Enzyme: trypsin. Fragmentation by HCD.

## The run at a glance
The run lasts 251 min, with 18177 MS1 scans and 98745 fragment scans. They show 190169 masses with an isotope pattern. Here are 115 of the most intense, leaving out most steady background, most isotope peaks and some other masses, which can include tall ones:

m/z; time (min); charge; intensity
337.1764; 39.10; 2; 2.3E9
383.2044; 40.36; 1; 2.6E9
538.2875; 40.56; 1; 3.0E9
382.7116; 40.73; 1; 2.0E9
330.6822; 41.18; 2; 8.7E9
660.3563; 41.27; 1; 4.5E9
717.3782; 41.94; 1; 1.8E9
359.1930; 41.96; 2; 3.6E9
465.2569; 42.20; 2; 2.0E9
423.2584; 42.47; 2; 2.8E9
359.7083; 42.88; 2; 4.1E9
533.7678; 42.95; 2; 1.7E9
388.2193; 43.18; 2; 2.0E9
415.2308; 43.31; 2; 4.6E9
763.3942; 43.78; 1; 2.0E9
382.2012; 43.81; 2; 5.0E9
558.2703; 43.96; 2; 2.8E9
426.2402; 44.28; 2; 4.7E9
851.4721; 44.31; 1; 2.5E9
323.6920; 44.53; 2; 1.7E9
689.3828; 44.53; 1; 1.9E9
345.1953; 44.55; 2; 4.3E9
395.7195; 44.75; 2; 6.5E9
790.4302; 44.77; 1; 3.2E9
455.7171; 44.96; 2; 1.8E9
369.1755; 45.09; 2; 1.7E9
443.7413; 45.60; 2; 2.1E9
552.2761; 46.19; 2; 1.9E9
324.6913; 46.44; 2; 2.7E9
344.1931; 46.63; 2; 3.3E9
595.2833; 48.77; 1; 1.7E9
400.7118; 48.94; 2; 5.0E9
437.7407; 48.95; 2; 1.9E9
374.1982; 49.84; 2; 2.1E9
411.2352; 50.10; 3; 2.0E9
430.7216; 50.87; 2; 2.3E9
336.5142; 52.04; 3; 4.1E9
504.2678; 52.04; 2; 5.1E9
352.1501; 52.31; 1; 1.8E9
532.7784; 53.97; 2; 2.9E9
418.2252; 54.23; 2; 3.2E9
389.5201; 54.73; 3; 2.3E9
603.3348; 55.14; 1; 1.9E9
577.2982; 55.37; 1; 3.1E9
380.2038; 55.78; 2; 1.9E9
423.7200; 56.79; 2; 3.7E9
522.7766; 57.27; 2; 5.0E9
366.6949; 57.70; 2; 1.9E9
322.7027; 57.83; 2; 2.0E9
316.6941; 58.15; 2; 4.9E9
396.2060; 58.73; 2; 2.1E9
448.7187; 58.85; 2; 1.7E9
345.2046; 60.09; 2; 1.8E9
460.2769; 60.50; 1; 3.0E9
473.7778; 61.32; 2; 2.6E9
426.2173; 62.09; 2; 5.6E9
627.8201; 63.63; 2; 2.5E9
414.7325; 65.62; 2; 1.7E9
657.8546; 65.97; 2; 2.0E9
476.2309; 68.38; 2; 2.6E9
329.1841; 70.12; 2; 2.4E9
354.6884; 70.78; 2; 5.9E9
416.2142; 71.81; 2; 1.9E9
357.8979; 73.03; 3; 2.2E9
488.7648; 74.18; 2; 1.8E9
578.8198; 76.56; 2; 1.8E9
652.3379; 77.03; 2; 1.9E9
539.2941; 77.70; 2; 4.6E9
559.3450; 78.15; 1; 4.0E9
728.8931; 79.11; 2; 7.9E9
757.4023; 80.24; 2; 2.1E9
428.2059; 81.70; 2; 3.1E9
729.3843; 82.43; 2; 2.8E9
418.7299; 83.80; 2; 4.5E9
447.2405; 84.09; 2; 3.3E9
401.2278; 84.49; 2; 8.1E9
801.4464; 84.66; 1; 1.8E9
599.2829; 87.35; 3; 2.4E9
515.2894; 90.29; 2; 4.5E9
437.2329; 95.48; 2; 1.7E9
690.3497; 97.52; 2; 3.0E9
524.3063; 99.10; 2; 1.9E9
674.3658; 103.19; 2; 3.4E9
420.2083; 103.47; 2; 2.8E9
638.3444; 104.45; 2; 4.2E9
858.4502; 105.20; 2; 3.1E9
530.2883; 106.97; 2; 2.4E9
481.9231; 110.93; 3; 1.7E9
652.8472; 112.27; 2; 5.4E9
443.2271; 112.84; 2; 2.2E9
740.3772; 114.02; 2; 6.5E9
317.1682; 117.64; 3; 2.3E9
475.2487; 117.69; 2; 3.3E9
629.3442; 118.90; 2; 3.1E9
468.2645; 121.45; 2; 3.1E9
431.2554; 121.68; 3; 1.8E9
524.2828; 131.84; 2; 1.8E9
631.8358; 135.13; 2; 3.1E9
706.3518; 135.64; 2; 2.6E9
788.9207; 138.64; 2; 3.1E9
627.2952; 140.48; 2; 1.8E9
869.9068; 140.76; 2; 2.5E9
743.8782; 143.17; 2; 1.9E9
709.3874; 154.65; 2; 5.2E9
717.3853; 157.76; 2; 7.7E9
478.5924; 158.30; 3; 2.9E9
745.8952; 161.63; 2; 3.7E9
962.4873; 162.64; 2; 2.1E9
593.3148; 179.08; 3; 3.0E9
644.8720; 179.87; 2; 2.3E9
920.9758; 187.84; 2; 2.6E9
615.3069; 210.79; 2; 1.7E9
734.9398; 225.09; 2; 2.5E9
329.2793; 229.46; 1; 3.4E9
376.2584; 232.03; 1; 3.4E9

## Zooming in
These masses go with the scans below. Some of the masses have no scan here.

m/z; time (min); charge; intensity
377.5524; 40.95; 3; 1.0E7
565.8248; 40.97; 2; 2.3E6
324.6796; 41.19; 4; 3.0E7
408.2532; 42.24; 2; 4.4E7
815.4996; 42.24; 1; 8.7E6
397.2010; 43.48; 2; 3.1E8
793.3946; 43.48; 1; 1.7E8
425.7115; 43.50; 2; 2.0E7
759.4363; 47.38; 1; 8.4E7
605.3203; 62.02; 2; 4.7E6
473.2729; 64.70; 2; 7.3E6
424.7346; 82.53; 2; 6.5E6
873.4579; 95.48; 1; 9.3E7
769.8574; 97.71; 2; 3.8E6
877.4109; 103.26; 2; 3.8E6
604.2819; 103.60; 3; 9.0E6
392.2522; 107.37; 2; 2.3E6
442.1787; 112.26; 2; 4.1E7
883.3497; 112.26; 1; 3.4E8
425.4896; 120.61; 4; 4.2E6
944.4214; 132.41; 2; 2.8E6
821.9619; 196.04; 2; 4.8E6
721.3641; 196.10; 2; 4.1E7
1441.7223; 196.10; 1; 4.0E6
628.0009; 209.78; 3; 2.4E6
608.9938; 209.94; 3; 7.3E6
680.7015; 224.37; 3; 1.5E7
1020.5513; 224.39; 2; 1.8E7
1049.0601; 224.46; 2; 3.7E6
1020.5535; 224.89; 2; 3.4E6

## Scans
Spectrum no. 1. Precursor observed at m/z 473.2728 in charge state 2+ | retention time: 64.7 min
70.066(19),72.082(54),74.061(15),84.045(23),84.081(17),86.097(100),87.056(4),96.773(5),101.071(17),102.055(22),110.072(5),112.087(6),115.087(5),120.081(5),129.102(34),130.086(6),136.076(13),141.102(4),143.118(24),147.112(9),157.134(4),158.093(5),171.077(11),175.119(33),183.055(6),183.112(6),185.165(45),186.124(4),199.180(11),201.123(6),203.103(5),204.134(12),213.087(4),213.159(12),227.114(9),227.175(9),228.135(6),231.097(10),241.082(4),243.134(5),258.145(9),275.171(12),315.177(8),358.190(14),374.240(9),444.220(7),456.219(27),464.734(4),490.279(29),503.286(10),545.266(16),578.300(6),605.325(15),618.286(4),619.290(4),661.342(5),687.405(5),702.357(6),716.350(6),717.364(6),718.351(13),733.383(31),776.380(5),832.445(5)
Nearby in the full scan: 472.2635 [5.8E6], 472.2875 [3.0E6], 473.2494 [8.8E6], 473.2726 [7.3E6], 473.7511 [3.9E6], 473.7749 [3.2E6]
Candidates, best first:
* LVQSTLQ[Deamidated]R | 95%
Peaks accounted for: {"imm. L/I": 86.097, "imm. V": 72.082, "a2": 185.165, "y1": 175.119, "y6": 733.383, "imm. Q-NH3": 84.045, "imm. Q": 101.071, "y5": 605.325, "imm. T": 74.061, "y6-H2O 2+": 358.190, "b2": 213.159, "y6-NH3": 716.350, "imm. R-NH3": 112.087, "y1-NH3": 158.093, "y7": 832.445}

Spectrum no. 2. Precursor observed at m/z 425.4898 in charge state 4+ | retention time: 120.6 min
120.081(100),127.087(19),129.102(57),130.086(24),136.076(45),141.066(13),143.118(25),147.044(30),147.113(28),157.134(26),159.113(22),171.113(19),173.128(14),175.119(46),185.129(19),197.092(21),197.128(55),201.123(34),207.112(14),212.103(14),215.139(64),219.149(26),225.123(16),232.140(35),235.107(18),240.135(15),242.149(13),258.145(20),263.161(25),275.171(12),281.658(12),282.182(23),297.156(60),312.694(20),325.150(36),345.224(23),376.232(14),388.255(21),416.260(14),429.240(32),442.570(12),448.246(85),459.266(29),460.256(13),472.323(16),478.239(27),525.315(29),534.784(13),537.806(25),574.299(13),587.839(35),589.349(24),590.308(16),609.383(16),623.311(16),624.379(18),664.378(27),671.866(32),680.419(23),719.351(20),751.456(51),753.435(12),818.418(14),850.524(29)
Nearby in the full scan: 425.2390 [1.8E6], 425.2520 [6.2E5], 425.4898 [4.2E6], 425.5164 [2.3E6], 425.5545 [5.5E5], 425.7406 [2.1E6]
Candidates, best first:
* ELLGPNHALEVHIQK picked at isotope +1 | 99%
Peaks accounted for: {"y12 3+": 448.246, "a2": 215.139, "y1-H2O": 129.102, "y11 3+": 429.240, "y12 2+": 671.866, "y4": 525.315, "y1": 147.113, "y9 2+": 537.806, "y4 2+": 263.161, "y1-NH3": 130.086, "y3": 388.255, "y2-NH3": 258.145, "y5 2+": 312.694, "y5": 624.379, "b2-H2O": 225.123, "y2": 275.171}

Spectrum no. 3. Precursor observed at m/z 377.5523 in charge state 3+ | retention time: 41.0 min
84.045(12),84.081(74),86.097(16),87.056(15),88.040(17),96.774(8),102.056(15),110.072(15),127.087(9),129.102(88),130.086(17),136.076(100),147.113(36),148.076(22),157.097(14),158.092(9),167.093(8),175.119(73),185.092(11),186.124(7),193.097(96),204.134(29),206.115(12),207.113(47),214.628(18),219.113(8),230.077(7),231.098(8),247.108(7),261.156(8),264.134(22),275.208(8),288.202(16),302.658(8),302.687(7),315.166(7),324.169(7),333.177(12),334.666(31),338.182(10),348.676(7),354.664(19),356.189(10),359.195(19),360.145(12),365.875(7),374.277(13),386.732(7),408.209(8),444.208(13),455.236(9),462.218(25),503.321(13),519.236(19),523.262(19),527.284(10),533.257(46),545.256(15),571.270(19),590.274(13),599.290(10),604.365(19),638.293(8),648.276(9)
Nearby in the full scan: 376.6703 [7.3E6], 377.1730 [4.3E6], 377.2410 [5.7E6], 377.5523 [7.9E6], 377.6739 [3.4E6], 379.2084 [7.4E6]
Candidates, best first:
* KETPATEVKK | 90%
Peaks accounted for: {"y1-H2O": 129.102, "imm. K-NH3": 84.081, "y1": 147.113, "y5": 604.365, "b3": 359.195, "y1-NH3": 130.086, "imm. E": 102.056, "y4": 503.321, "y3": 374.277, "imm. E-H2O": 84.045, "b5": 527.284, "y2": 275.208, "y5 2+": 302.687, "y7 2+": 386.732}

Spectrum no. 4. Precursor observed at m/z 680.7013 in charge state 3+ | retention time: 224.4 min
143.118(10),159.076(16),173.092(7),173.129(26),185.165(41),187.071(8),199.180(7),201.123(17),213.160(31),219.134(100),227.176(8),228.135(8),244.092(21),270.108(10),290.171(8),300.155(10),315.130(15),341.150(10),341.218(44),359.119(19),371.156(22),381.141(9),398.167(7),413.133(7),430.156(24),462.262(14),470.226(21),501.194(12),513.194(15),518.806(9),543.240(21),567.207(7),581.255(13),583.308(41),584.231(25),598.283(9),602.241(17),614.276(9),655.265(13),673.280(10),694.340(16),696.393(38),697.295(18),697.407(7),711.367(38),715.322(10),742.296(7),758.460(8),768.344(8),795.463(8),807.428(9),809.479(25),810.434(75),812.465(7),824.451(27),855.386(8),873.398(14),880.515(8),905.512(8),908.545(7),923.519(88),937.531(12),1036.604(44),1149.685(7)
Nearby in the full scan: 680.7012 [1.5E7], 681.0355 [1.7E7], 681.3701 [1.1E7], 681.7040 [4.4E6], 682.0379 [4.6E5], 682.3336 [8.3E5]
Candidates, best first:
* LVQPASDVLILADQDATASL | 99%
Peaks accounted for: {"y2": 219.134, "b9": 923.519, "b8": 810.434, "b10": 1036.604, "b3": 341.218, "a2": 185.165, "PASDVL internal": 583.308, "b7": 711.367, "b2": 213.160, "ADQD internal": 430.156, "PASD internal": 371.156, "DQ internal": 244.092, "PASDV internal": 470.226, "DQD internal": 359.119, "y2-H2O": 201.123, "AS internal": 159.076, "b7-NH3": 694.340, "ADQ internal": 315.130, "y9-H2O": 873.398, "LAD internal": 300.155, "b9-H2O": 905.512, "LI internal": 227.176, "y3": 290.171, "VQ internal": 228.135, "AD internal": 187.071, "LI-CO internal": 199.180, "AT internal": 173.092, "b11": 1149.685}

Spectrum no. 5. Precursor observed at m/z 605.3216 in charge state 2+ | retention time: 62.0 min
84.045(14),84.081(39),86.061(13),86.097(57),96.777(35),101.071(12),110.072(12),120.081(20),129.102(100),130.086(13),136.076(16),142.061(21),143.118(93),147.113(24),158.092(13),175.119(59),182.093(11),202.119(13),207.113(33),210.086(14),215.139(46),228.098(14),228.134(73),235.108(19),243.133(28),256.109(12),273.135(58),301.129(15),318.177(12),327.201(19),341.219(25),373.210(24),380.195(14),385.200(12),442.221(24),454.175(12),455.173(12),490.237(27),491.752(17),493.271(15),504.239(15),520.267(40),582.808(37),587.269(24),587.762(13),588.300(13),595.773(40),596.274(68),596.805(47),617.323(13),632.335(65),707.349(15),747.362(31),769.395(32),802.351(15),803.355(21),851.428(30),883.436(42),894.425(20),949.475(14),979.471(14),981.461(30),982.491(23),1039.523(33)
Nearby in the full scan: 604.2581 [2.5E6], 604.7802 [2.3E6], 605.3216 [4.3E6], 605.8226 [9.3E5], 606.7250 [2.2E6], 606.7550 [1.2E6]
Candidates, best first:
* [Carbamidomethyl]-IGVNHGSLAER | 85%
* other | 15%
Peaks accounted for: {"a1": 143.118, "b2": 228.134, "y6": 632.335, "y1": 175.119, "imm. L/I": 86.097, "parent-NH3 2+": 596.805, "y8": 883.436, "y10 2+": 520.267, "y10": 1039.523, "y7": 769.395, "y8 2+": 442.221, "b3": 327.201, "y9 2+": 491.752, "imm. E-H2O": 84.045, "y1-NH3": 158.092, "imm. H": 110.072, "y7 2+": 385.200}

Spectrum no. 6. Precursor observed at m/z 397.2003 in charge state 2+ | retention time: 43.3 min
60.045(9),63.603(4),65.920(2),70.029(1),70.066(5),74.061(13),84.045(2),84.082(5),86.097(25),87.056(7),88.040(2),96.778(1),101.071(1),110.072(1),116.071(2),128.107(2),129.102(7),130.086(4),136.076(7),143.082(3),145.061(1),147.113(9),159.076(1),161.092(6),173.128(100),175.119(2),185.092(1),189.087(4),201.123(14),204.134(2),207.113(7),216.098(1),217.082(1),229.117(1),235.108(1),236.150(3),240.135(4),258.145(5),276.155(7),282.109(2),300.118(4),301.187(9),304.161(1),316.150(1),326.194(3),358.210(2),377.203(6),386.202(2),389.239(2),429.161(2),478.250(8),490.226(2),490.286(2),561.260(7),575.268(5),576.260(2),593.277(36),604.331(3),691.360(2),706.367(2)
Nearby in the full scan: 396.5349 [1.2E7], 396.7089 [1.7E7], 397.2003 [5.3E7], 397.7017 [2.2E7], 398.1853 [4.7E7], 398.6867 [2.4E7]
Candidates, best first:
* SLDTTEK | 99%
Peaks accounted for: {"a2": 173.128, "y5": 593.277, "imm. L/I": 86.097, "b2": 201.123, "imm. T": 74.061, "y1": 147.113, "a1": 60.045, "y4": 478.250, "y2": 276.155, "y1-H2O": 129.102, "y3": 377.203, "y2-H2O": 258.145, "y5-H2O": 575.268, "imm. K-NH3": 84.082, "DT-CO internal": 189.087, "y1-NH3": 130.086, "imm. E-H2O": 84.045, "y6": 706.367, "imm. D": 88.040, "DT internal": 217.082, "b3": 316.150, "LD internal": 229.117}

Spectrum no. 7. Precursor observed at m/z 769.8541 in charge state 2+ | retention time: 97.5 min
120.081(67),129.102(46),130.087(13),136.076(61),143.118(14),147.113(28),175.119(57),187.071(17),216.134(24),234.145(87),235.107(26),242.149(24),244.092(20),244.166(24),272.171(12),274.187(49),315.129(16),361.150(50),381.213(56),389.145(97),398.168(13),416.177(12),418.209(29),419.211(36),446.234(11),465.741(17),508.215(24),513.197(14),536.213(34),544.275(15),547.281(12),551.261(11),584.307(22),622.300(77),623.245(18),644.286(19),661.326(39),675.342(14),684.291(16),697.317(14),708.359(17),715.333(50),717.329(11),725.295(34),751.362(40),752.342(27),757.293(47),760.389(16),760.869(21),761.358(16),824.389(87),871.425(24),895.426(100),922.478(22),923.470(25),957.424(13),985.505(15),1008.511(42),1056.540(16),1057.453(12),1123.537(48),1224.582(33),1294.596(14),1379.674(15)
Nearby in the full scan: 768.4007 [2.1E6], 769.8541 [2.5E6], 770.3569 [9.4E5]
Candidates, best first:
* ADQTDLAYNTGDVR | 99%
Peaks accounted for: {"y8": 895.426, "y7": 824.389, "imm. Y": 136.076, "y1": 175.119, "y2": 274.187, "y10": 1123.537, "y9": 1008.511, "y6": 661.326, "y11": 1224.582, "b6": 644.286, "b2": 187.071, "b3": 315.129, "b5-H2O": 513.197, "b7-H2O": 697.317, "b4-H2O": 398.168, "y5": 547.281, "b4": 416.177, "y4": 446.234}

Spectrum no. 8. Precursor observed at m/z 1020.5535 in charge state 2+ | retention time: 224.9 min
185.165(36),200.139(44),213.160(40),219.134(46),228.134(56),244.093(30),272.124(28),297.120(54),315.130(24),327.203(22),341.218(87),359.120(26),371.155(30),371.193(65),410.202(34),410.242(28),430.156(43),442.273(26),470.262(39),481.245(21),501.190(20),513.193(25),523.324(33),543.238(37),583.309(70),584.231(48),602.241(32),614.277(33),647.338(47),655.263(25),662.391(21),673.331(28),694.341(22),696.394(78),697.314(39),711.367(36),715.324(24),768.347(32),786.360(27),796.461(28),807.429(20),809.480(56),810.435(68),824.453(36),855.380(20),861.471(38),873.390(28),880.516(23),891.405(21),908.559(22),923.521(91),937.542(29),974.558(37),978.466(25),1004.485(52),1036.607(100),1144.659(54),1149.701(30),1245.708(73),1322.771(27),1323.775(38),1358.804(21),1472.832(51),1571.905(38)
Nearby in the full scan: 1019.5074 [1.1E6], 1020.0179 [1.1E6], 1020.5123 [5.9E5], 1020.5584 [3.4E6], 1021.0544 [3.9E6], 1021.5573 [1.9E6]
The same neutral mass as scan 4, at another charge. The peaks in common include that scan's b2, b3, b7, b8, b9, b10 and y2.
Candidates, best first:
* LVQPASDVLILADQDATASL | 90%
Peaks accounted for: {"b10": 1036.607, "b9": 923.521, "b3": 341.218, "PASDVL internal": 583.309, "b8": 810.435, "y10": 1004.485, "y2": 219.134, "ADQD internal": 430.156, "b2": 213.160, "a2": 185.165, "b7": 711.367, "PASD internal": 371.155, "y9-H2O": 873.390, "DQD internal": 359.120, "ADQ internal": 315.130, "b7-NH3": 694.341, "y9": 891.405}

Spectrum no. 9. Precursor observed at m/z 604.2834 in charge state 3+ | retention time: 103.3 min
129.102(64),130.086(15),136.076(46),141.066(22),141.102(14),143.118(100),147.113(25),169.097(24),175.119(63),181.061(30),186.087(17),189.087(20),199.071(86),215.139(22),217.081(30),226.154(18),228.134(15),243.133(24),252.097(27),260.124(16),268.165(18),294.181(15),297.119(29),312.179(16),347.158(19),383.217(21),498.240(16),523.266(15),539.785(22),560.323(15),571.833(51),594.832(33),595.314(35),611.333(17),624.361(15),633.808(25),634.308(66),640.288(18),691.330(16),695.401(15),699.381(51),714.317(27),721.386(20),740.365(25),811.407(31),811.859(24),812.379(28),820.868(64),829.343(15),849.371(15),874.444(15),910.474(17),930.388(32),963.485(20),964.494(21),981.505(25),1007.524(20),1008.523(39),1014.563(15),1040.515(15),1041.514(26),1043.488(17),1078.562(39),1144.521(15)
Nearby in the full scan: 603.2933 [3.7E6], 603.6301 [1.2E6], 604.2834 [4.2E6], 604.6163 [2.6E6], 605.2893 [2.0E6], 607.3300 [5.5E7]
Candidates, best first:
* [Carbamidomethyl]-IPFDHTLTDSEDAHR | 70%
* other | 30%
Peaks accounted for: {"a1": 143.118, "y14 2+": 820.868, "y1": 175.119, "y8": 930.388, "y6": 714.317, "y14-H2O 2+": 811.859, "b8-H2O": 964.494, "y3": 383.217, "b2": 268.165, "y2": 312.179, "y4": 498.240, "y7": 829.343, "y10": 1144.521}

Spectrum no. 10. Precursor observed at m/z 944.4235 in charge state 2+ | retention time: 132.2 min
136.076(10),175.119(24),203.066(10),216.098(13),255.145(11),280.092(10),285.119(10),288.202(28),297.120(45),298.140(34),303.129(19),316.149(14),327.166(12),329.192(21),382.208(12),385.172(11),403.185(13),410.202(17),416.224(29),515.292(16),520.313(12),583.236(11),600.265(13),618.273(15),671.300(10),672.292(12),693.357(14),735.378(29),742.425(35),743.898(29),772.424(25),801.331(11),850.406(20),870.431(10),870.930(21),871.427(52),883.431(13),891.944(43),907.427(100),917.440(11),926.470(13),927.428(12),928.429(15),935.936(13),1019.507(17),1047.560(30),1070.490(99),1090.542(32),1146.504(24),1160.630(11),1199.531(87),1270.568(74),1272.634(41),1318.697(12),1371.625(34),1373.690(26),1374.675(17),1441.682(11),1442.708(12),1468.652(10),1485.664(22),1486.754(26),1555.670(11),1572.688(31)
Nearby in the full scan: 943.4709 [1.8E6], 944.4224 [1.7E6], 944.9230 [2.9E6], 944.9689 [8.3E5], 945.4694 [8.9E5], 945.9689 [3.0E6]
Candidates, best first:
* DSISNTAEYGD[Carbamidomethyl]YVSGPR | 30%
* other | 70%
Peaks accounted for: {"y8": 907.427, "y9": 1070.490, "y10": 1199.531, "y11": 1270.568, "y12": 1371.625, "b3-H2O": 298.140, "y14": 1572.688, "y4": 416.224, "y1": 175.119, "y13": 1485.664, "y3": 329.192, "y7": 850.406, "SNT internal": 303.129, "y5": 515.292, "b6": 618.273, "b3": 316.149, "b4": 403.185, "NT internal": 216.098, "y10 2+": 600.265, "y14-NH3": 1555.670, "b8-NH3": 801.331, "y2-NH3": 255.145, "b4-H2O": 385.172, "SNT-H2O internal": 285.119, "imm. Y": 136.076, "b7-H2O": 671.300, "b2": 203.066}

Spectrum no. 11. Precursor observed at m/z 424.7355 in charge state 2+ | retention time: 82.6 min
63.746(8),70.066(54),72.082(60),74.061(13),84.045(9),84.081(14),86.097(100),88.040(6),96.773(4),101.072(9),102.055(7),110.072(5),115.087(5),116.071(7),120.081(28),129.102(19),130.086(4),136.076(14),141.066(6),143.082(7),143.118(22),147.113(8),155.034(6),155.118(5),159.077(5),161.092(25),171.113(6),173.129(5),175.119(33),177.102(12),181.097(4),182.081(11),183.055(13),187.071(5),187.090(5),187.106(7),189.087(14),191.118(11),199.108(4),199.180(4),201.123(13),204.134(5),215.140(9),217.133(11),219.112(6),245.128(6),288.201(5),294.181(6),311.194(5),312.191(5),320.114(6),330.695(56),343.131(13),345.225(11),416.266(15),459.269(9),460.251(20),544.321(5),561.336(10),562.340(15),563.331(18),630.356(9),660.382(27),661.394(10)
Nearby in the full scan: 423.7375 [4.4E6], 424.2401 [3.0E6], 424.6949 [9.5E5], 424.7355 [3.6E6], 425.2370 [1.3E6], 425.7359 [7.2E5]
Candidates, best first:
* TSPFLQR | 90%
Peaks accounted for: {"imm. L/I": 86.097, "y5 2+": 330.695, "imm. P": 70.066, "y1": 175.119, "imm. F": 120.081, "y5": 660.382, "a2": 161.092, "y4": 563.331, "y3": 416.266, "b2": 189.087, "a1": 74.061, "PF-CO internal": 217.133, "imm. Q-NH3": 84.045, "imm. Q": 101.072, "PF internal": 245.128}

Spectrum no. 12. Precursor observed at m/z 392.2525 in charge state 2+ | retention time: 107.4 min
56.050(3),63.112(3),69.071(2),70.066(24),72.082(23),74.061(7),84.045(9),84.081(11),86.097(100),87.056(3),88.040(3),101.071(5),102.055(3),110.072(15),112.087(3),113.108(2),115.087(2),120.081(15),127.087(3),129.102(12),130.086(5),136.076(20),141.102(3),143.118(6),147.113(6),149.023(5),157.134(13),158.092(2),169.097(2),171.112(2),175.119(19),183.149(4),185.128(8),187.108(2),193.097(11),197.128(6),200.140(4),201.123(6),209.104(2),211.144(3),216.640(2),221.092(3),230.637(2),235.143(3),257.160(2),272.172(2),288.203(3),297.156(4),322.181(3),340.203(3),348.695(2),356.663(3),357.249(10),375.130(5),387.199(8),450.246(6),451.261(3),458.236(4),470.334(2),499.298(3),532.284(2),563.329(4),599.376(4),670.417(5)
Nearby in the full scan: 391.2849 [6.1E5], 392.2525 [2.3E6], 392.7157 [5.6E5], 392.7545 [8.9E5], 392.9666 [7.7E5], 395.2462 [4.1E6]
Candidates, best first:
* IAEIPLK | 98%
Peaks accounted for: {"imm. L/I": 86.097, "imm. P": 70.066, "a2": 157.134, "y1-H2O": 129.102, "imm. K-NH3": 84.081, "y3": 357.249, "imm. E-H2O": 84.045, "b2": 185.128, "y1": 147.113, "y6": 670.417, "y1-NH3": 130.086, "y5": 599.376, "imm. E": 102.055, "y4": 470.334}

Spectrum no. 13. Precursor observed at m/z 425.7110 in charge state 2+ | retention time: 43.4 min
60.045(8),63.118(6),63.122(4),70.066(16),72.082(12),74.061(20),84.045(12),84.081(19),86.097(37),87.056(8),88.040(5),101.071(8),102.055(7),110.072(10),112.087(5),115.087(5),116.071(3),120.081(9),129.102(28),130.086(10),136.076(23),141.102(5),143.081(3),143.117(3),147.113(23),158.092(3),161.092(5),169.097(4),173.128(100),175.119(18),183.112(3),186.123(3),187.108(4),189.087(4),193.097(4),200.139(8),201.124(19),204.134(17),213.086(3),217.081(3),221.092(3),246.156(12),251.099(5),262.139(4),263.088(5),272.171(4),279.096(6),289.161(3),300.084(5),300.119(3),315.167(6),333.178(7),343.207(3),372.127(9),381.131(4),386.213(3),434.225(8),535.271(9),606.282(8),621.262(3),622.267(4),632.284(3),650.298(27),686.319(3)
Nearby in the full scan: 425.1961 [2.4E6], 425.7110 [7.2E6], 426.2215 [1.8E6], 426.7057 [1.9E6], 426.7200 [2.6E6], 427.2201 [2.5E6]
Compared with scan 6, the neutral mass is about 57.02 Da heavier. The peaks in common include that scan's b2 and y1. Shifted by that mass: scan 6's y2 to 333.178, y3 to 434.225, y4 to 535.271, y5 to 650.298.
Candidates, best first:
* SLDTTE[Carbamidomethyl]K | 70%
* SLDTTEK[Carbamidomethyl] | 5%
* other | 25%
Fragments explained for the leading candidate: {"a2": 173.128, "imm. L/I": 86.097, "y1-H2O": 129.102, "y5": 650.298, "y1": 147.113, "imm. T": 74.061, "b2": 201.124, "imm. K-NH3": 84.081, "y1-NH3": 130.086, "y4": 535.271, "y3": 434.225, "a1": 60.045, "y2": 333.178, "y2-H2O": 315.167, "imm. D": 88.040, "DT-CO internal": 189.087, "y5-H2O": 632.284, "b2-H2O": 183.112, "DT internal": 217.081}

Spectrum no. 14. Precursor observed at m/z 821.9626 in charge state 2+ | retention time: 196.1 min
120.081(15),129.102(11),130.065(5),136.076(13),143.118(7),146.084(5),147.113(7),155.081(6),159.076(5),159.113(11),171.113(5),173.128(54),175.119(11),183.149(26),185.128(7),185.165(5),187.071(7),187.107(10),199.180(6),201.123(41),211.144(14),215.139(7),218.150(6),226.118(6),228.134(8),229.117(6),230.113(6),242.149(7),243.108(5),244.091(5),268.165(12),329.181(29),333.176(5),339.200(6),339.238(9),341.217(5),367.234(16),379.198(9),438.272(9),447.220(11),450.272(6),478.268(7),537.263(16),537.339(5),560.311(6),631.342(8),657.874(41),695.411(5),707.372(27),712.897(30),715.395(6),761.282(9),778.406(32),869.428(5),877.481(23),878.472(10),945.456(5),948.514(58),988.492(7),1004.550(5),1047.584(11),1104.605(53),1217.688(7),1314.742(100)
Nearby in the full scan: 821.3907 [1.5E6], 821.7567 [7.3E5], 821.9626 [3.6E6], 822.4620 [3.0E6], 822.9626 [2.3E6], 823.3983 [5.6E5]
Candidates, best first:
* SLQPIGVAVAGLGFGEK | 99%
Peaks accounted for: {"y14": 1314.742, "y10": 948.514, "a2": 173.128, "y12": 1104.605, "b2": 201.123, "y14 2+": 657.874, "y8": 778.406, "y15-H2O 2+": 712.897, "b3": 329.181, "y7": 707.372, "PI-CO internal": 183.149, "y9": 877.481, "y5": 537.263, "PIGV internal": 367.234, "imm. F": 120.081, "PI internal": 211.144, "PIG internal": 268.165, "y11": 1047.584, "y1-H2O": 129.102, "PIGVA internal": 438.272, "GVA internal": 228.134, "y13": 1217.688, "y1": 147.113, "GE internal": 187.071, "IG-CO internal": 143.118, "LQ internal": 242.149, "LQP internal": 339.200, "QP internal": 226.118, "IG internal": 171.113, "IGVA internal": 341.217, "b7": 695.411, "y3": 333.176, "PIGVAV internal": 537.339, "GE-CO internal": 159.076}

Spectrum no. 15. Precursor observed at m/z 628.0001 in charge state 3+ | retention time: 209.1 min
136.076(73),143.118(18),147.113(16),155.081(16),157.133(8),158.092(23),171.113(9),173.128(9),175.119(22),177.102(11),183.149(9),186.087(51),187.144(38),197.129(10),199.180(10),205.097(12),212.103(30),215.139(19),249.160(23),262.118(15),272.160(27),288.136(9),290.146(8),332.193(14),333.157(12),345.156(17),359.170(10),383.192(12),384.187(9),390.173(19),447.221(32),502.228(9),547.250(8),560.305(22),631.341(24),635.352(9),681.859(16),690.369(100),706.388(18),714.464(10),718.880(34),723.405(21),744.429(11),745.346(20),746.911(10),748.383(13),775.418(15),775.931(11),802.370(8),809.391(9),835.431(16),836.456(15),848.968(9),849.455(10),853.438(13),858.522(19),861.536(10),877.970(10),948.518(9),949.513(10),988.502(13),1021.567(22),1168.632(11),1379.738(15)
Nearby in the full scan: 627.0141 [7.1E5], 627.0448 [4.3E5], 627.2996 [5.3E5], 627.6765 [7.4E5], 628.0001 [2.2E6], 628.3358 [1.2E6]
Candidates, best first:
* [Carbamidomethyl]-AGFGLPNFGQLTEAFKK | 70%
* other | 30%
Peaks accounted for: {"y12 2+": 690.369, "b2": 186.087, "a2": 158.092, "y9": 1021.567, "y6": 723.405, "b4": 390.173, "y6-NH3": 706.388, "y12-NH3 2+": 681.859, "y1": 147.113, "y12": 1379.738, "GFG internal": 262.118, "y14 2+": 775.418, "b3": 333.157, "y10": 1168.632, "PNF internal": 359.170, "y13 2+": 746.911, "y15 2+": 848.968}

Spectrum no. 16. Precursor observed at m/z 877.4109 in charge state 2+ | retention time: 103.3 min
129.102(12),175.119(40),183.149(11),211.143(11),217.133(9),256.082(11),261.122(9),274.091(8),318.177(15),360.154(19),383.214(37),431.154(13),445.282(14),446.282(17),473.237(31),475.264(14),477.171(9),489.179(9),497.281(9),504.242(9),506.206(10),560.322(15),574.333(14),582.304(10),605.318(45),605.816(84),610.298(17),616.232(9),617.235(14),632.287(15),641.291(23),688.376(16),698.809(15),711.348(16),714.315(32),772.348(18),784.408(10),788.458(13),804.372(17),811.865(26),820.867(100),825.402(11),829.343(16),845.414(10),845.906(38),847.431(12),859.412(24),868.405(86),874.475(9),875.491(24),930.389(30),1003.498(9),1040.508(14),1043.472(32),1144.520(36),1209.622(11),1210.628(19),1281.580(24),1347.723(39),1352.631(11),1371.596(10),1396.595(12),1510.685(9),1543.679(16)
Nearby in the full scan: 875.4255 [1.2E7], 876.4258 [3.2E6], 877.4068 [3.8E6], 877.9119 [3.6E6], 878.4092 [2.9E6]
Candidates, best first:
* IPFDHTLTDSEDAHR | 99%
Peaks accounted for: {"y14 2+": 820.867, "parent-H2O 2+": 868.405, "y1": 175.119, "y3": 383.214, "y10": 1144.520, "y9": 1043.472, "y6": 714.315, "b4": 473.237, "y8": 930.389, "y14-H2O 2+": 811.865, "y11": 1281.580, "y11 2+": 641.291, "PFD internal": 360.154, "y13 2+": 772.348, "b5": 610.298, "b6": 711.348, "y13": 1543.679, "y7": 829.343, "y11-H2O 2+": 632.287, "y12 2+": 698.809, "b9": 1040.508, "y12": 1396.595, "b2": 211.143, "a2": 183.149, "a5": 582.304, "b12": 1371.596}

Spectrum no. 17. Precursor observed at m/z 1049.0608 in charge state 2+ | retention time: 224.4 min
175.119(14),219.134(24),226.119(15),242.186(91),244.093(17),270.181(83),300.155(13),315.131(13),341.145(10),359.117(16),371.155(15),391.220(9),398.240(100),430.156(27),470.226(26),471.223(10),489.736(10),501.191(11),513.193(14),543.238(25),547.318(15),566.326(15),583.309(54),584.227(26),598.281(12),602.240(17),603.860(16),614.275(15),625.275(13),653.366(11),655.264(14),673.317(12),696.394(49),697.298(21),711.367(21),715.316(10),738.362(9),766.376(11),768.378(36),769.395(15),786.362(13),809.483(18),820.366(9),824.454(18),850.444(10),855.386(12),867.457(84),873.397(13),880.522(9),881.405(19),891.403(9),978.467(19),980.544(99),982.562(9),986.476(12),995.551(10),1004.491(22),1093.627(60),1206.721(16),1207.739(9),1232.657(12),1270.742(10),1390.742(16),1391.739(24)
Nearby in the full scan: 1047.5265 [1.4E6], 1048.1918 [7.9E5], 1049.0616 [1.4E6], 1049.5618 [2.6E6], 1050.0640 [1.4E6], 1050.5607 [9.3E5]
Relative to scan 8, this peptide measures about 57.01 Da heavier. The peaks in common include that scan's y2, y9 and y10. Shifted by that mass: that scan's b2 to 270.181, b3 to 398.240, b7 to 768.378, b8 to 867.457, b9 to 980.544.
Candidates, best first:
* [Carbamidomethyl]-LVQPASDVLILADQDATASL | 75%
* other | 25%
Peaks accounted for: {"b3": 398.240, "b9": 980.544, "a2": 242.186, "b8": 867.457, "b2": 270.181, "b10": 1093.627, "PASDVL internal": 583.309, "b7": 768.378, "ADQD internal": 430.156, "PASDV internal": 470.226, "y2": 219.134, "y10": 1004.491, "DQ internal": 244.093, "DQD internal": 359.117, "b11": 1206.721, "QP internal": 226.119, "PASD internal": 371.155, "b5": 566.326, "y9-H2O": 873.397, "ADQ internal": 315.131, "LAD internal": 300.155, "y10-H2O": 986.476, "b6": 653.366, "y8": 820.366, "y9": 891.403, "y4": 391.220}

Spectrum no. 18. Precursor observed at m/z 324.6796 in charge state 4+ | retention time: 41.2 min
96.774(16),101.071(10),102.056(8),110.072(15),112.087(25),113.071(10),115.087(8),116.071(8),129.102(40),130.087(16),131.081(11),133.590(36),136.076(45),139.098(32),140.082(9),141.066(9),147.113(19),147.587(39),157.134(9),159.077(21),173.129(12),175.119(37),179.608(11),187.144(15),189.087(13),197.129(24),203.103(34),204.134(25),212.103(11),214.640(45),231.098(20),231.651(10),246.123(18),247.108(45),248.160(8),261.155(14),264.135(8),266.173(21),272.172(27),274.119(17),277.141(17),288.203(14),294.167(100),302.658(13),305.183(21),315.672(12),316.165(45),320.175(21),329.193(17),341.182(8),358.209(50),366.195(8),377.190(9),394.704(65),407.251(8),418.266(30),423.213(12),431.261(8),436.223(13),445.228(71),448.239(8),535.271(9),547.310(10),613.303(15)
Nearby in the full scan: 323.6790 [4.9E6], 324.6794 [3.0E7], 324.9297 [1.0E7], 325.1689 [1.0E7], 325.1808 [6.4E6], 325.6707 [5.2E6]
Candidates, best first:
* RHLTGTSDRPR | 99%
Peaks accounted for: {"b2": 294.167, "y8 2+": 445.228, "y7 2+": 394.704, "y3 2+": 214.640, "b2 2+": 147.587, "y1": 175.119, "y2": 272.172, "imm. R-NH3": 112.087, "a2": 266.173, "parent-H2O 4+": 320.175, "b2-NH3": 277.141, "imm. H": 110.072, "y5-NH3": 613.303, "y8-H2O 2+": 436.223, "y5 2+": 315.672, "b5-H2O": 547.310, "b3": 407.251, "y6 2+": 366.195}

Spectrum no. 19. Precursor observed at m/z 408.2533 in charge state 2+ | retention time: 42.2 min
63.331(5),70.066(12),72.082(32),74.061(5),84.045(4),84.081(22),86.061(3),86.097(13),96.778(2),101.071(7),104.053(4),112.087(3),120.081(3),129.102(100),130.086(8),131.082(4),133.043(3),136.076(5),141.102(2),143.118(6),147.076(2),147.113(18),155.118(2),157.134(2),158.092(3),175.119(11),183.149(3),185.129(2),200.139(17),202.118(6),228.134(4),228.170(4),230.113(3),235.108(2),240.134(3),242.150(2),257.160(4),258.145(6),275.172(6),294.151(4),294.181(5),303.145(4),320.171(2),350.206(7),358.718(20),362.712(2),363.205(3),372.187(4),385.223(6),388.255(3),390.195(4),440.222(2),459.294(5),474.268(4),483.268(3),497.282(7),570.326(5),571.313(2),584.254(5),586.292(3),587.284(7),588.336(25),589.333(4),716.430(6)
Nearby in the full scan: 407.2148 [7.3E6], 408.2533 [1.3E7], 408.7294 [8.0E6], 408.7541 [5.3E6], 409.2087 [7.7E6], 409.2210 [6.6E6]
Candidates, best first:
* VKEALQK | 99%
Peaks accounted for: {"y1-H2O": 129.102, "imm. V": 72.082, "y5": 588.336, "imm. K-NH3": 84.081, "y6 2+": 358.718, "y1": 147.113, "imm. L/I": 86.097, "y1-NH3": 130.086, "imm. Q": 101.071, "y6-NH3 2+": 350.206, "y2-NH3": 258.145, "y6": 716.430, "y2": 275.172, "y5-H2O": 570.326, "y4": 459.294, "imm. E-H2O": 84.045, "b2": 228.170, "y2-H2O": 257.160, "y3": 388.255, "y5-NH3": 571.313}

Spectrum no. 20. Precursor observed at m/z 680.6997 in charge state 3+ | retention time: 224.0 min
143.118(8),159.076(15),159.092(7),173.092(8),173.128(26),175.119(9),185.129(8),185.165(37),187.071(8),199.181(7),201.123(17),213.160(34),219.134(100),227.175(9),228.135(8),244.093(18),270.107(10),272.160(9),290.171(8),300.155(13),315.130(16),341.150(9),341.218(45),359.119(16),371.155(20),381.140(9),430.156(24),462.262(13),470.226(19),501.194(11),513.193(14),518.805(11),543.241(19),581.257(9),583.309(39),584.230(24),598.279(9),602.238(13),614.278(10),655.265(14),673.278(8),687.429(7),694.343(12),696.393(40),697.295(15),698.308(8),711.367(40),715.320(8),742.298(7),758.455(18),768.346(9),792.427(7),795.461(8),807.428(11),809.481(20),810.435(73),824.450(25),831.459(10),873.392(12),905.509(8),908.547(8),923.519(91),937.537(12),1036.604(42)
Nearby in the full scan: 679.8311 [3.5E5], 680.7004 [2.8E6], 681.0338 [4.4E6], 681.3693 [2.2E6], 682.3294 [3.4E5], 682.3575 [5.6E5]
The same precursor as scan 4 and at about the same time. Shared peaks include that scan's b2, b3, b7, b8, b9, b10, y2 and y3.
Candidates, best first:
* LVQPASDVLILADQDATASL | 90%
Peaks accounted for: {"y2": 219.134, "b9": 923.519, "b8": 810.435, "b3": 341.218, "b10": 1036.604, "b7": 711.367, "PASDVL internal": 583.309, "a2": 185.165, "b2": 213.160, "ADQD internal": 430.156, "PASD internal": 371.155, "PASDV internal": 470.226, "DQ internal": 244.093, "y2-H2O": 201.123, "DQD internal": 359.119, "ADQ internal": 315.130, "AS internal": 159.076, "LAD internal": 300.155, "b7-NH3": 694.343, "y9-H2O": 873.392, "LI internal": 227.175, "y3-H2O": 272.160, "AD internal": 187.071, "VQ internal": 228.135, "AT internal": 173.092, "b9-H2O": 905.509, "LA internal": 185.129, "y3": 290.171, "b8-H2O": 792.427, "LI-CO internal": 199.181}

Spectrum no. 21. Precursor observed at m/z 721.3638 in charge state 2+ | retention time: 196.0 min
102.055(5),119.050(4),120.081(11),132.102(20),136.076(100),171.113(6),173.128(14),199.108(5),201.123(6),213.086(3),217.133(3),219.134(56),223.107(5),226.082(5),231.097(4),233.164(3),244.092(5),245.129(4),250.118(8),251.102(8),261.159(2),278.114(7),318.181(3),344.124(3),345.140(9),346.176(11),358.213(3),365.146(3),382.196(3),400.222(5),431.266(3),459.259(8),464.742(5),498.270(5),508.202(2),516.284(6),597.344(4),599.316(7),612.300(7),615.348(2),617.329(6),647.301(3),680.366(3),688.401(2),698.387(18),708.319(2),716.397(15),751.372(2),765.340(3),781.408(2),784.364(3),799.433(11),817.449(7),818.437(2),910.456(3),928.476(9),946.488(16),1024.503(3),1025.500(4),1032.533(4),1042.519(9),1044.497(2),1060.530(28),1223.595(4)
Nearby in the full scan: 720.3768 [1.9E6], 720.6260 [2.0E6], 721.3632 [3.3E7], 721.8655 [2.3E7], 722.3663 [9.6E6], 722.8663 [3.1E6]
Candidates, best first:
* TPFLGTVTENYSL | 99%
Peaks accounted for: {"imm. Y": 136.076, "y2": 219.134, "b10": 1060.530, "y1": 132.102, "b7-H2O": 698.387, "b9": 946.488, "b7": 716.397, "b8-H2O": 799.433, "b3": 346.176, "imm. F": 120.081, "b10-H2O": 1042.519, "b9-H2O": 928.476, "TEN internal": 345.140, "YS internal": 251.102, "NY-CO internal": 250.118, "b4": 459.259, "b8": 817.449, "b6-H2O": 599.316, "NY internal": 278.114, "y2-H2O": 201.123, "b6": 617.329, "a2": 171.113, "b5": 516.284, "YS-CO internal": 223.107, "imm. E": 102.055, "EN-H2O internal": 226.082, "b5-H2O": 498.270, "EN internal": 244.092, "b2": 199.108, "b11": 1223.595, "TE internal": 231.097, "PF internal": 245.129, "a10": 1032.533, "y3": 382.196, "FL-CO internal": 233.164, "PFL internal": 358.213, "a3": 318.181, "PF-CO internal": 217.133, "a4": 431.266, "NYS internal": 365.146, "TE-H2O internal": 213.086, "a7": 688.401, "FL internal": 261.159, "TENY internal": 508.202, "y6-H2O": 708.319, "PFLGTV internal": 615.348}

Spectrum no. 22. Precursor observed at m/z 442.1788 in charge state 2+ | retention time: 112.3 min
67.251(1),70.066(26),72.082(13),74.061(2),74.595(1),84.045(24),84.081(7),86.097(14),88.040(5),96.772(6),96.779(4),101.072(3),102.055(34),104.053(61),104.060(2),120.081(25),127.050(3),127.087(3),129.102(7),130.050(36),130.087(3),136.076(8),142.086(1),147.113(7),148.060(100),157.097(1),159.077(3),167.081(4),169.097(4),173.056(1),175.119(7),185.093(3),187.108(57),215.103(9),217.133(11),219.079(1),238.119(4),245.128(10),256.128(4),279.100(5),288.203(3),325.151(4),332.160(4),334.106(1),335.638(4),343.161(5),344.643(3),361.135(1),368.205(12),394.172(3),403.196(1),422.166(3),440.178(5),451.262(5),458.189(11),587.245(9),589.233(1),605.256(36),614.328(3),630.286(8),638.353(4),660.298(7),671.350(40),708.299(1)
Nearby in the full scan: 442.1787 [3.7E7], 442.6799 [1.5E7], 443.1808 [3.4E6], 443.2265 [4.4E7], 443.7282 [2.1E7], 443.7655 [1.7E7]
Candidates, best first:
* FPSASDME | 95%
Peaks accounted for: {"y1": 148.060, "imm. M": 104.053, "b6": 605.256, "y1-H2O": 130.050, "imm. E": 102.055, "imm. P": 70.066, "imm. F": 120.081, "imm. E-H2O": 84.045, "PSASD internal": 458.189, "a2": 217.133, "b2": 245.128, "b6-H2O": 587.245, "imm. D": 88.040, "PSAS internal": 343.161, "y2": 279.100, "b3": 332.160, "PSA internal": 256.128, "PSA-H2O internal": 238.119, "PS-H2O internal": 167.081, "PS internal": 185.093, "SA internal": 159.077, "PS-CO internal": 157.097, "b4": 403.196, "SASD internal": 361.135, "SDM internal": 334.106}

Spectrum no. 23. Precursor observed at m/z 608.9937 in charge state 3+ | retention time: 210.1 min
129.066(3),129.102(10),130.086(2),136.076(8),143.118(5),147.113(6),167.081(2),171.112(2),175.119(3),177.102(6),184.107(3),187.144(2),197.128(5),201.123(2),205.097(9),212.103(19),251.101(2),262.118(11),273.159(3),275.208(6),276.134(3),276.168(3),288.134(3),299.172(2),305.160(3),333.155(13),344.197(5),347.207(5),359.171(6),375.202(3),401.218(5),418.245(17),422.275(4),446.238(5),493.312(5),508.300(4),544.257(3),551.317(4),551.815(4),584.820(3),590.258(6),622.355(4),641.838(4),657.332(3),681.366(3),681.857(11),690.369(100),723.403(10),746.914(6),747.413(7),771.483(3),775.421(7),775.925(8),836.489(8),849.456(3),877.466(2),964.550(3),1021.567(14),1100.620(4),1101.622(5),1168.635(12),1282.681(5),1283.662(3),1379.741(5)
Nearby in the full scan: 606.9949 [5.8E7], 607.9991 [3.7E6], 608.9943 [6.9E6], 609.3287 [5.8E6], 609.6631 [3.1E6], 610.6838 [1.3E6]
Candidates, best first:
* AGFGLPNFGQLTEAFKK | 99%
Peaks accounted for: {"y12 2+": 690.369, "PN internal": 212.103, "a5": 418.245, "y9": 1021.567, "b4": 333.155, "y10": 1168.635, "y12-NH3 2+": 681.857, "NF internal": 262.118, "y6": 723.403, "y1-H2O": 129.102, "GF internal": 205.097, "y14 2+ 13C": 775.925, "y7": 836.489, "y14 2+": 775.421, "y13 2+ 13C": 747.413, "PNF internal": 359.171, "GF-CO internal": 177.102, "y1": 147.113, "y13 2+": 746.914, "y2": 275.208, "y12": 1379.741, "y11": 1282.681, "b5": 446.238, "AFK internal": 347.207, "y4": 493.312, "GL-CO internal": 143.118, "y3": 422.275, "y5": 622.355, "y11 2+": 641.838, "b2": 129.066, "y12-H2O 2+": 681.366, "FK internal": 276.168, "a4": 305.160, "GFGL internal": 375.202, "y8": 964.550, "PN-CO internal": 184.107, "b7": 657.332, "b3": 276.134, "y10 2+": 584.820, "GQL internal": 299.172, "y1-NH3": 130.086, "y16 2+": 877.466, "GL internal": 171.112}

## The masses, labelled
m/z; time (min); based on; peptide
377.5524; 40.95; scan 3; KETPATEVKK
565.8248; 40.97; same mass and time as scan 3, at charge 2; KETPATEVKK
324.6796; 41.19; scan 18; RHLTGTSDRPR
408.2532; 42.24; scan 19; VKEALQK
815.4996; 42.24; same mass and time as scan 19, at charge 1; VKEALQK
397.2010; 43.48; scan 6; SLDTTEK
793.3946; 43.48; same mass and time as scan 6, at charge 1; SLDTTEK
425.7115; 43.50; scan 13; SLDTTE[Carbamidomethyl]K (uncertain)
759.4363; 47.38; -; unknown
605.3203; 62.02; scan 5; [Carbamidomethyl]-IGVNHGSLAER
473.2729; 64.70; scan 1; LVQSTLQ[Deamidated]R
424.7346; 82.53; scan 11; TSPFLQR
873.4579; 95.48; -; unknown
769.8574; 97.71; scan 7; ADQTDLAYNTGDVR
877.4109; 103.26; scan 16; IPFDHTLTDSEDAHR
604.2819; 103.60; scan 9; [Carbamidomethyl]-IPFDHTLTDSEDAHR (uncertain)
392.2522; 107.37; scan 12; IAEIPLK
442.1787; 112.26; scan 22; FPSASDME
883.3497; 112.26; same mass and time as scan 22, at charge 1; FPSASDME
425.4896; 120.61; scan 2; ELLGPNHALEVHIQK picked at isotope +1
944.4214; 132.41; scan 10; DSISNTAEYGD[Carbamidomethyl]YVSGPR (only a guess)
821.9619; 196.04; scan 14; SLQPIGVAVAGLGFGEK
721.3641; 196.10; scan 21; TPFLGTVTENYSL
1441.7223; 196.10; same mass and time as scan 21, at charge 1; TPFLGTVTENYSL
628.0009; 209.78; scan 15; [Carbamidomethyl]-AGFGLPNFGQLTEAFKK (uncertain)
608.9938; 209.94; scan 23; AGFGLPNFGQLTEAFKK
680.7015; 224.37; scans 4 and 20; LVQPASDVLILADQDATASL
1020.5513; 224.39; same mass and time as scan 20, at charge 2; LVQPASDVLILADQDATASL
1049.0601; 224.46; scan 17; [Carbamidomethyl]-LVQPASDVLILADQDATASL (uncertain)
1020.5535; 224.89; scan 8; LVQPASDVLILADQDATASL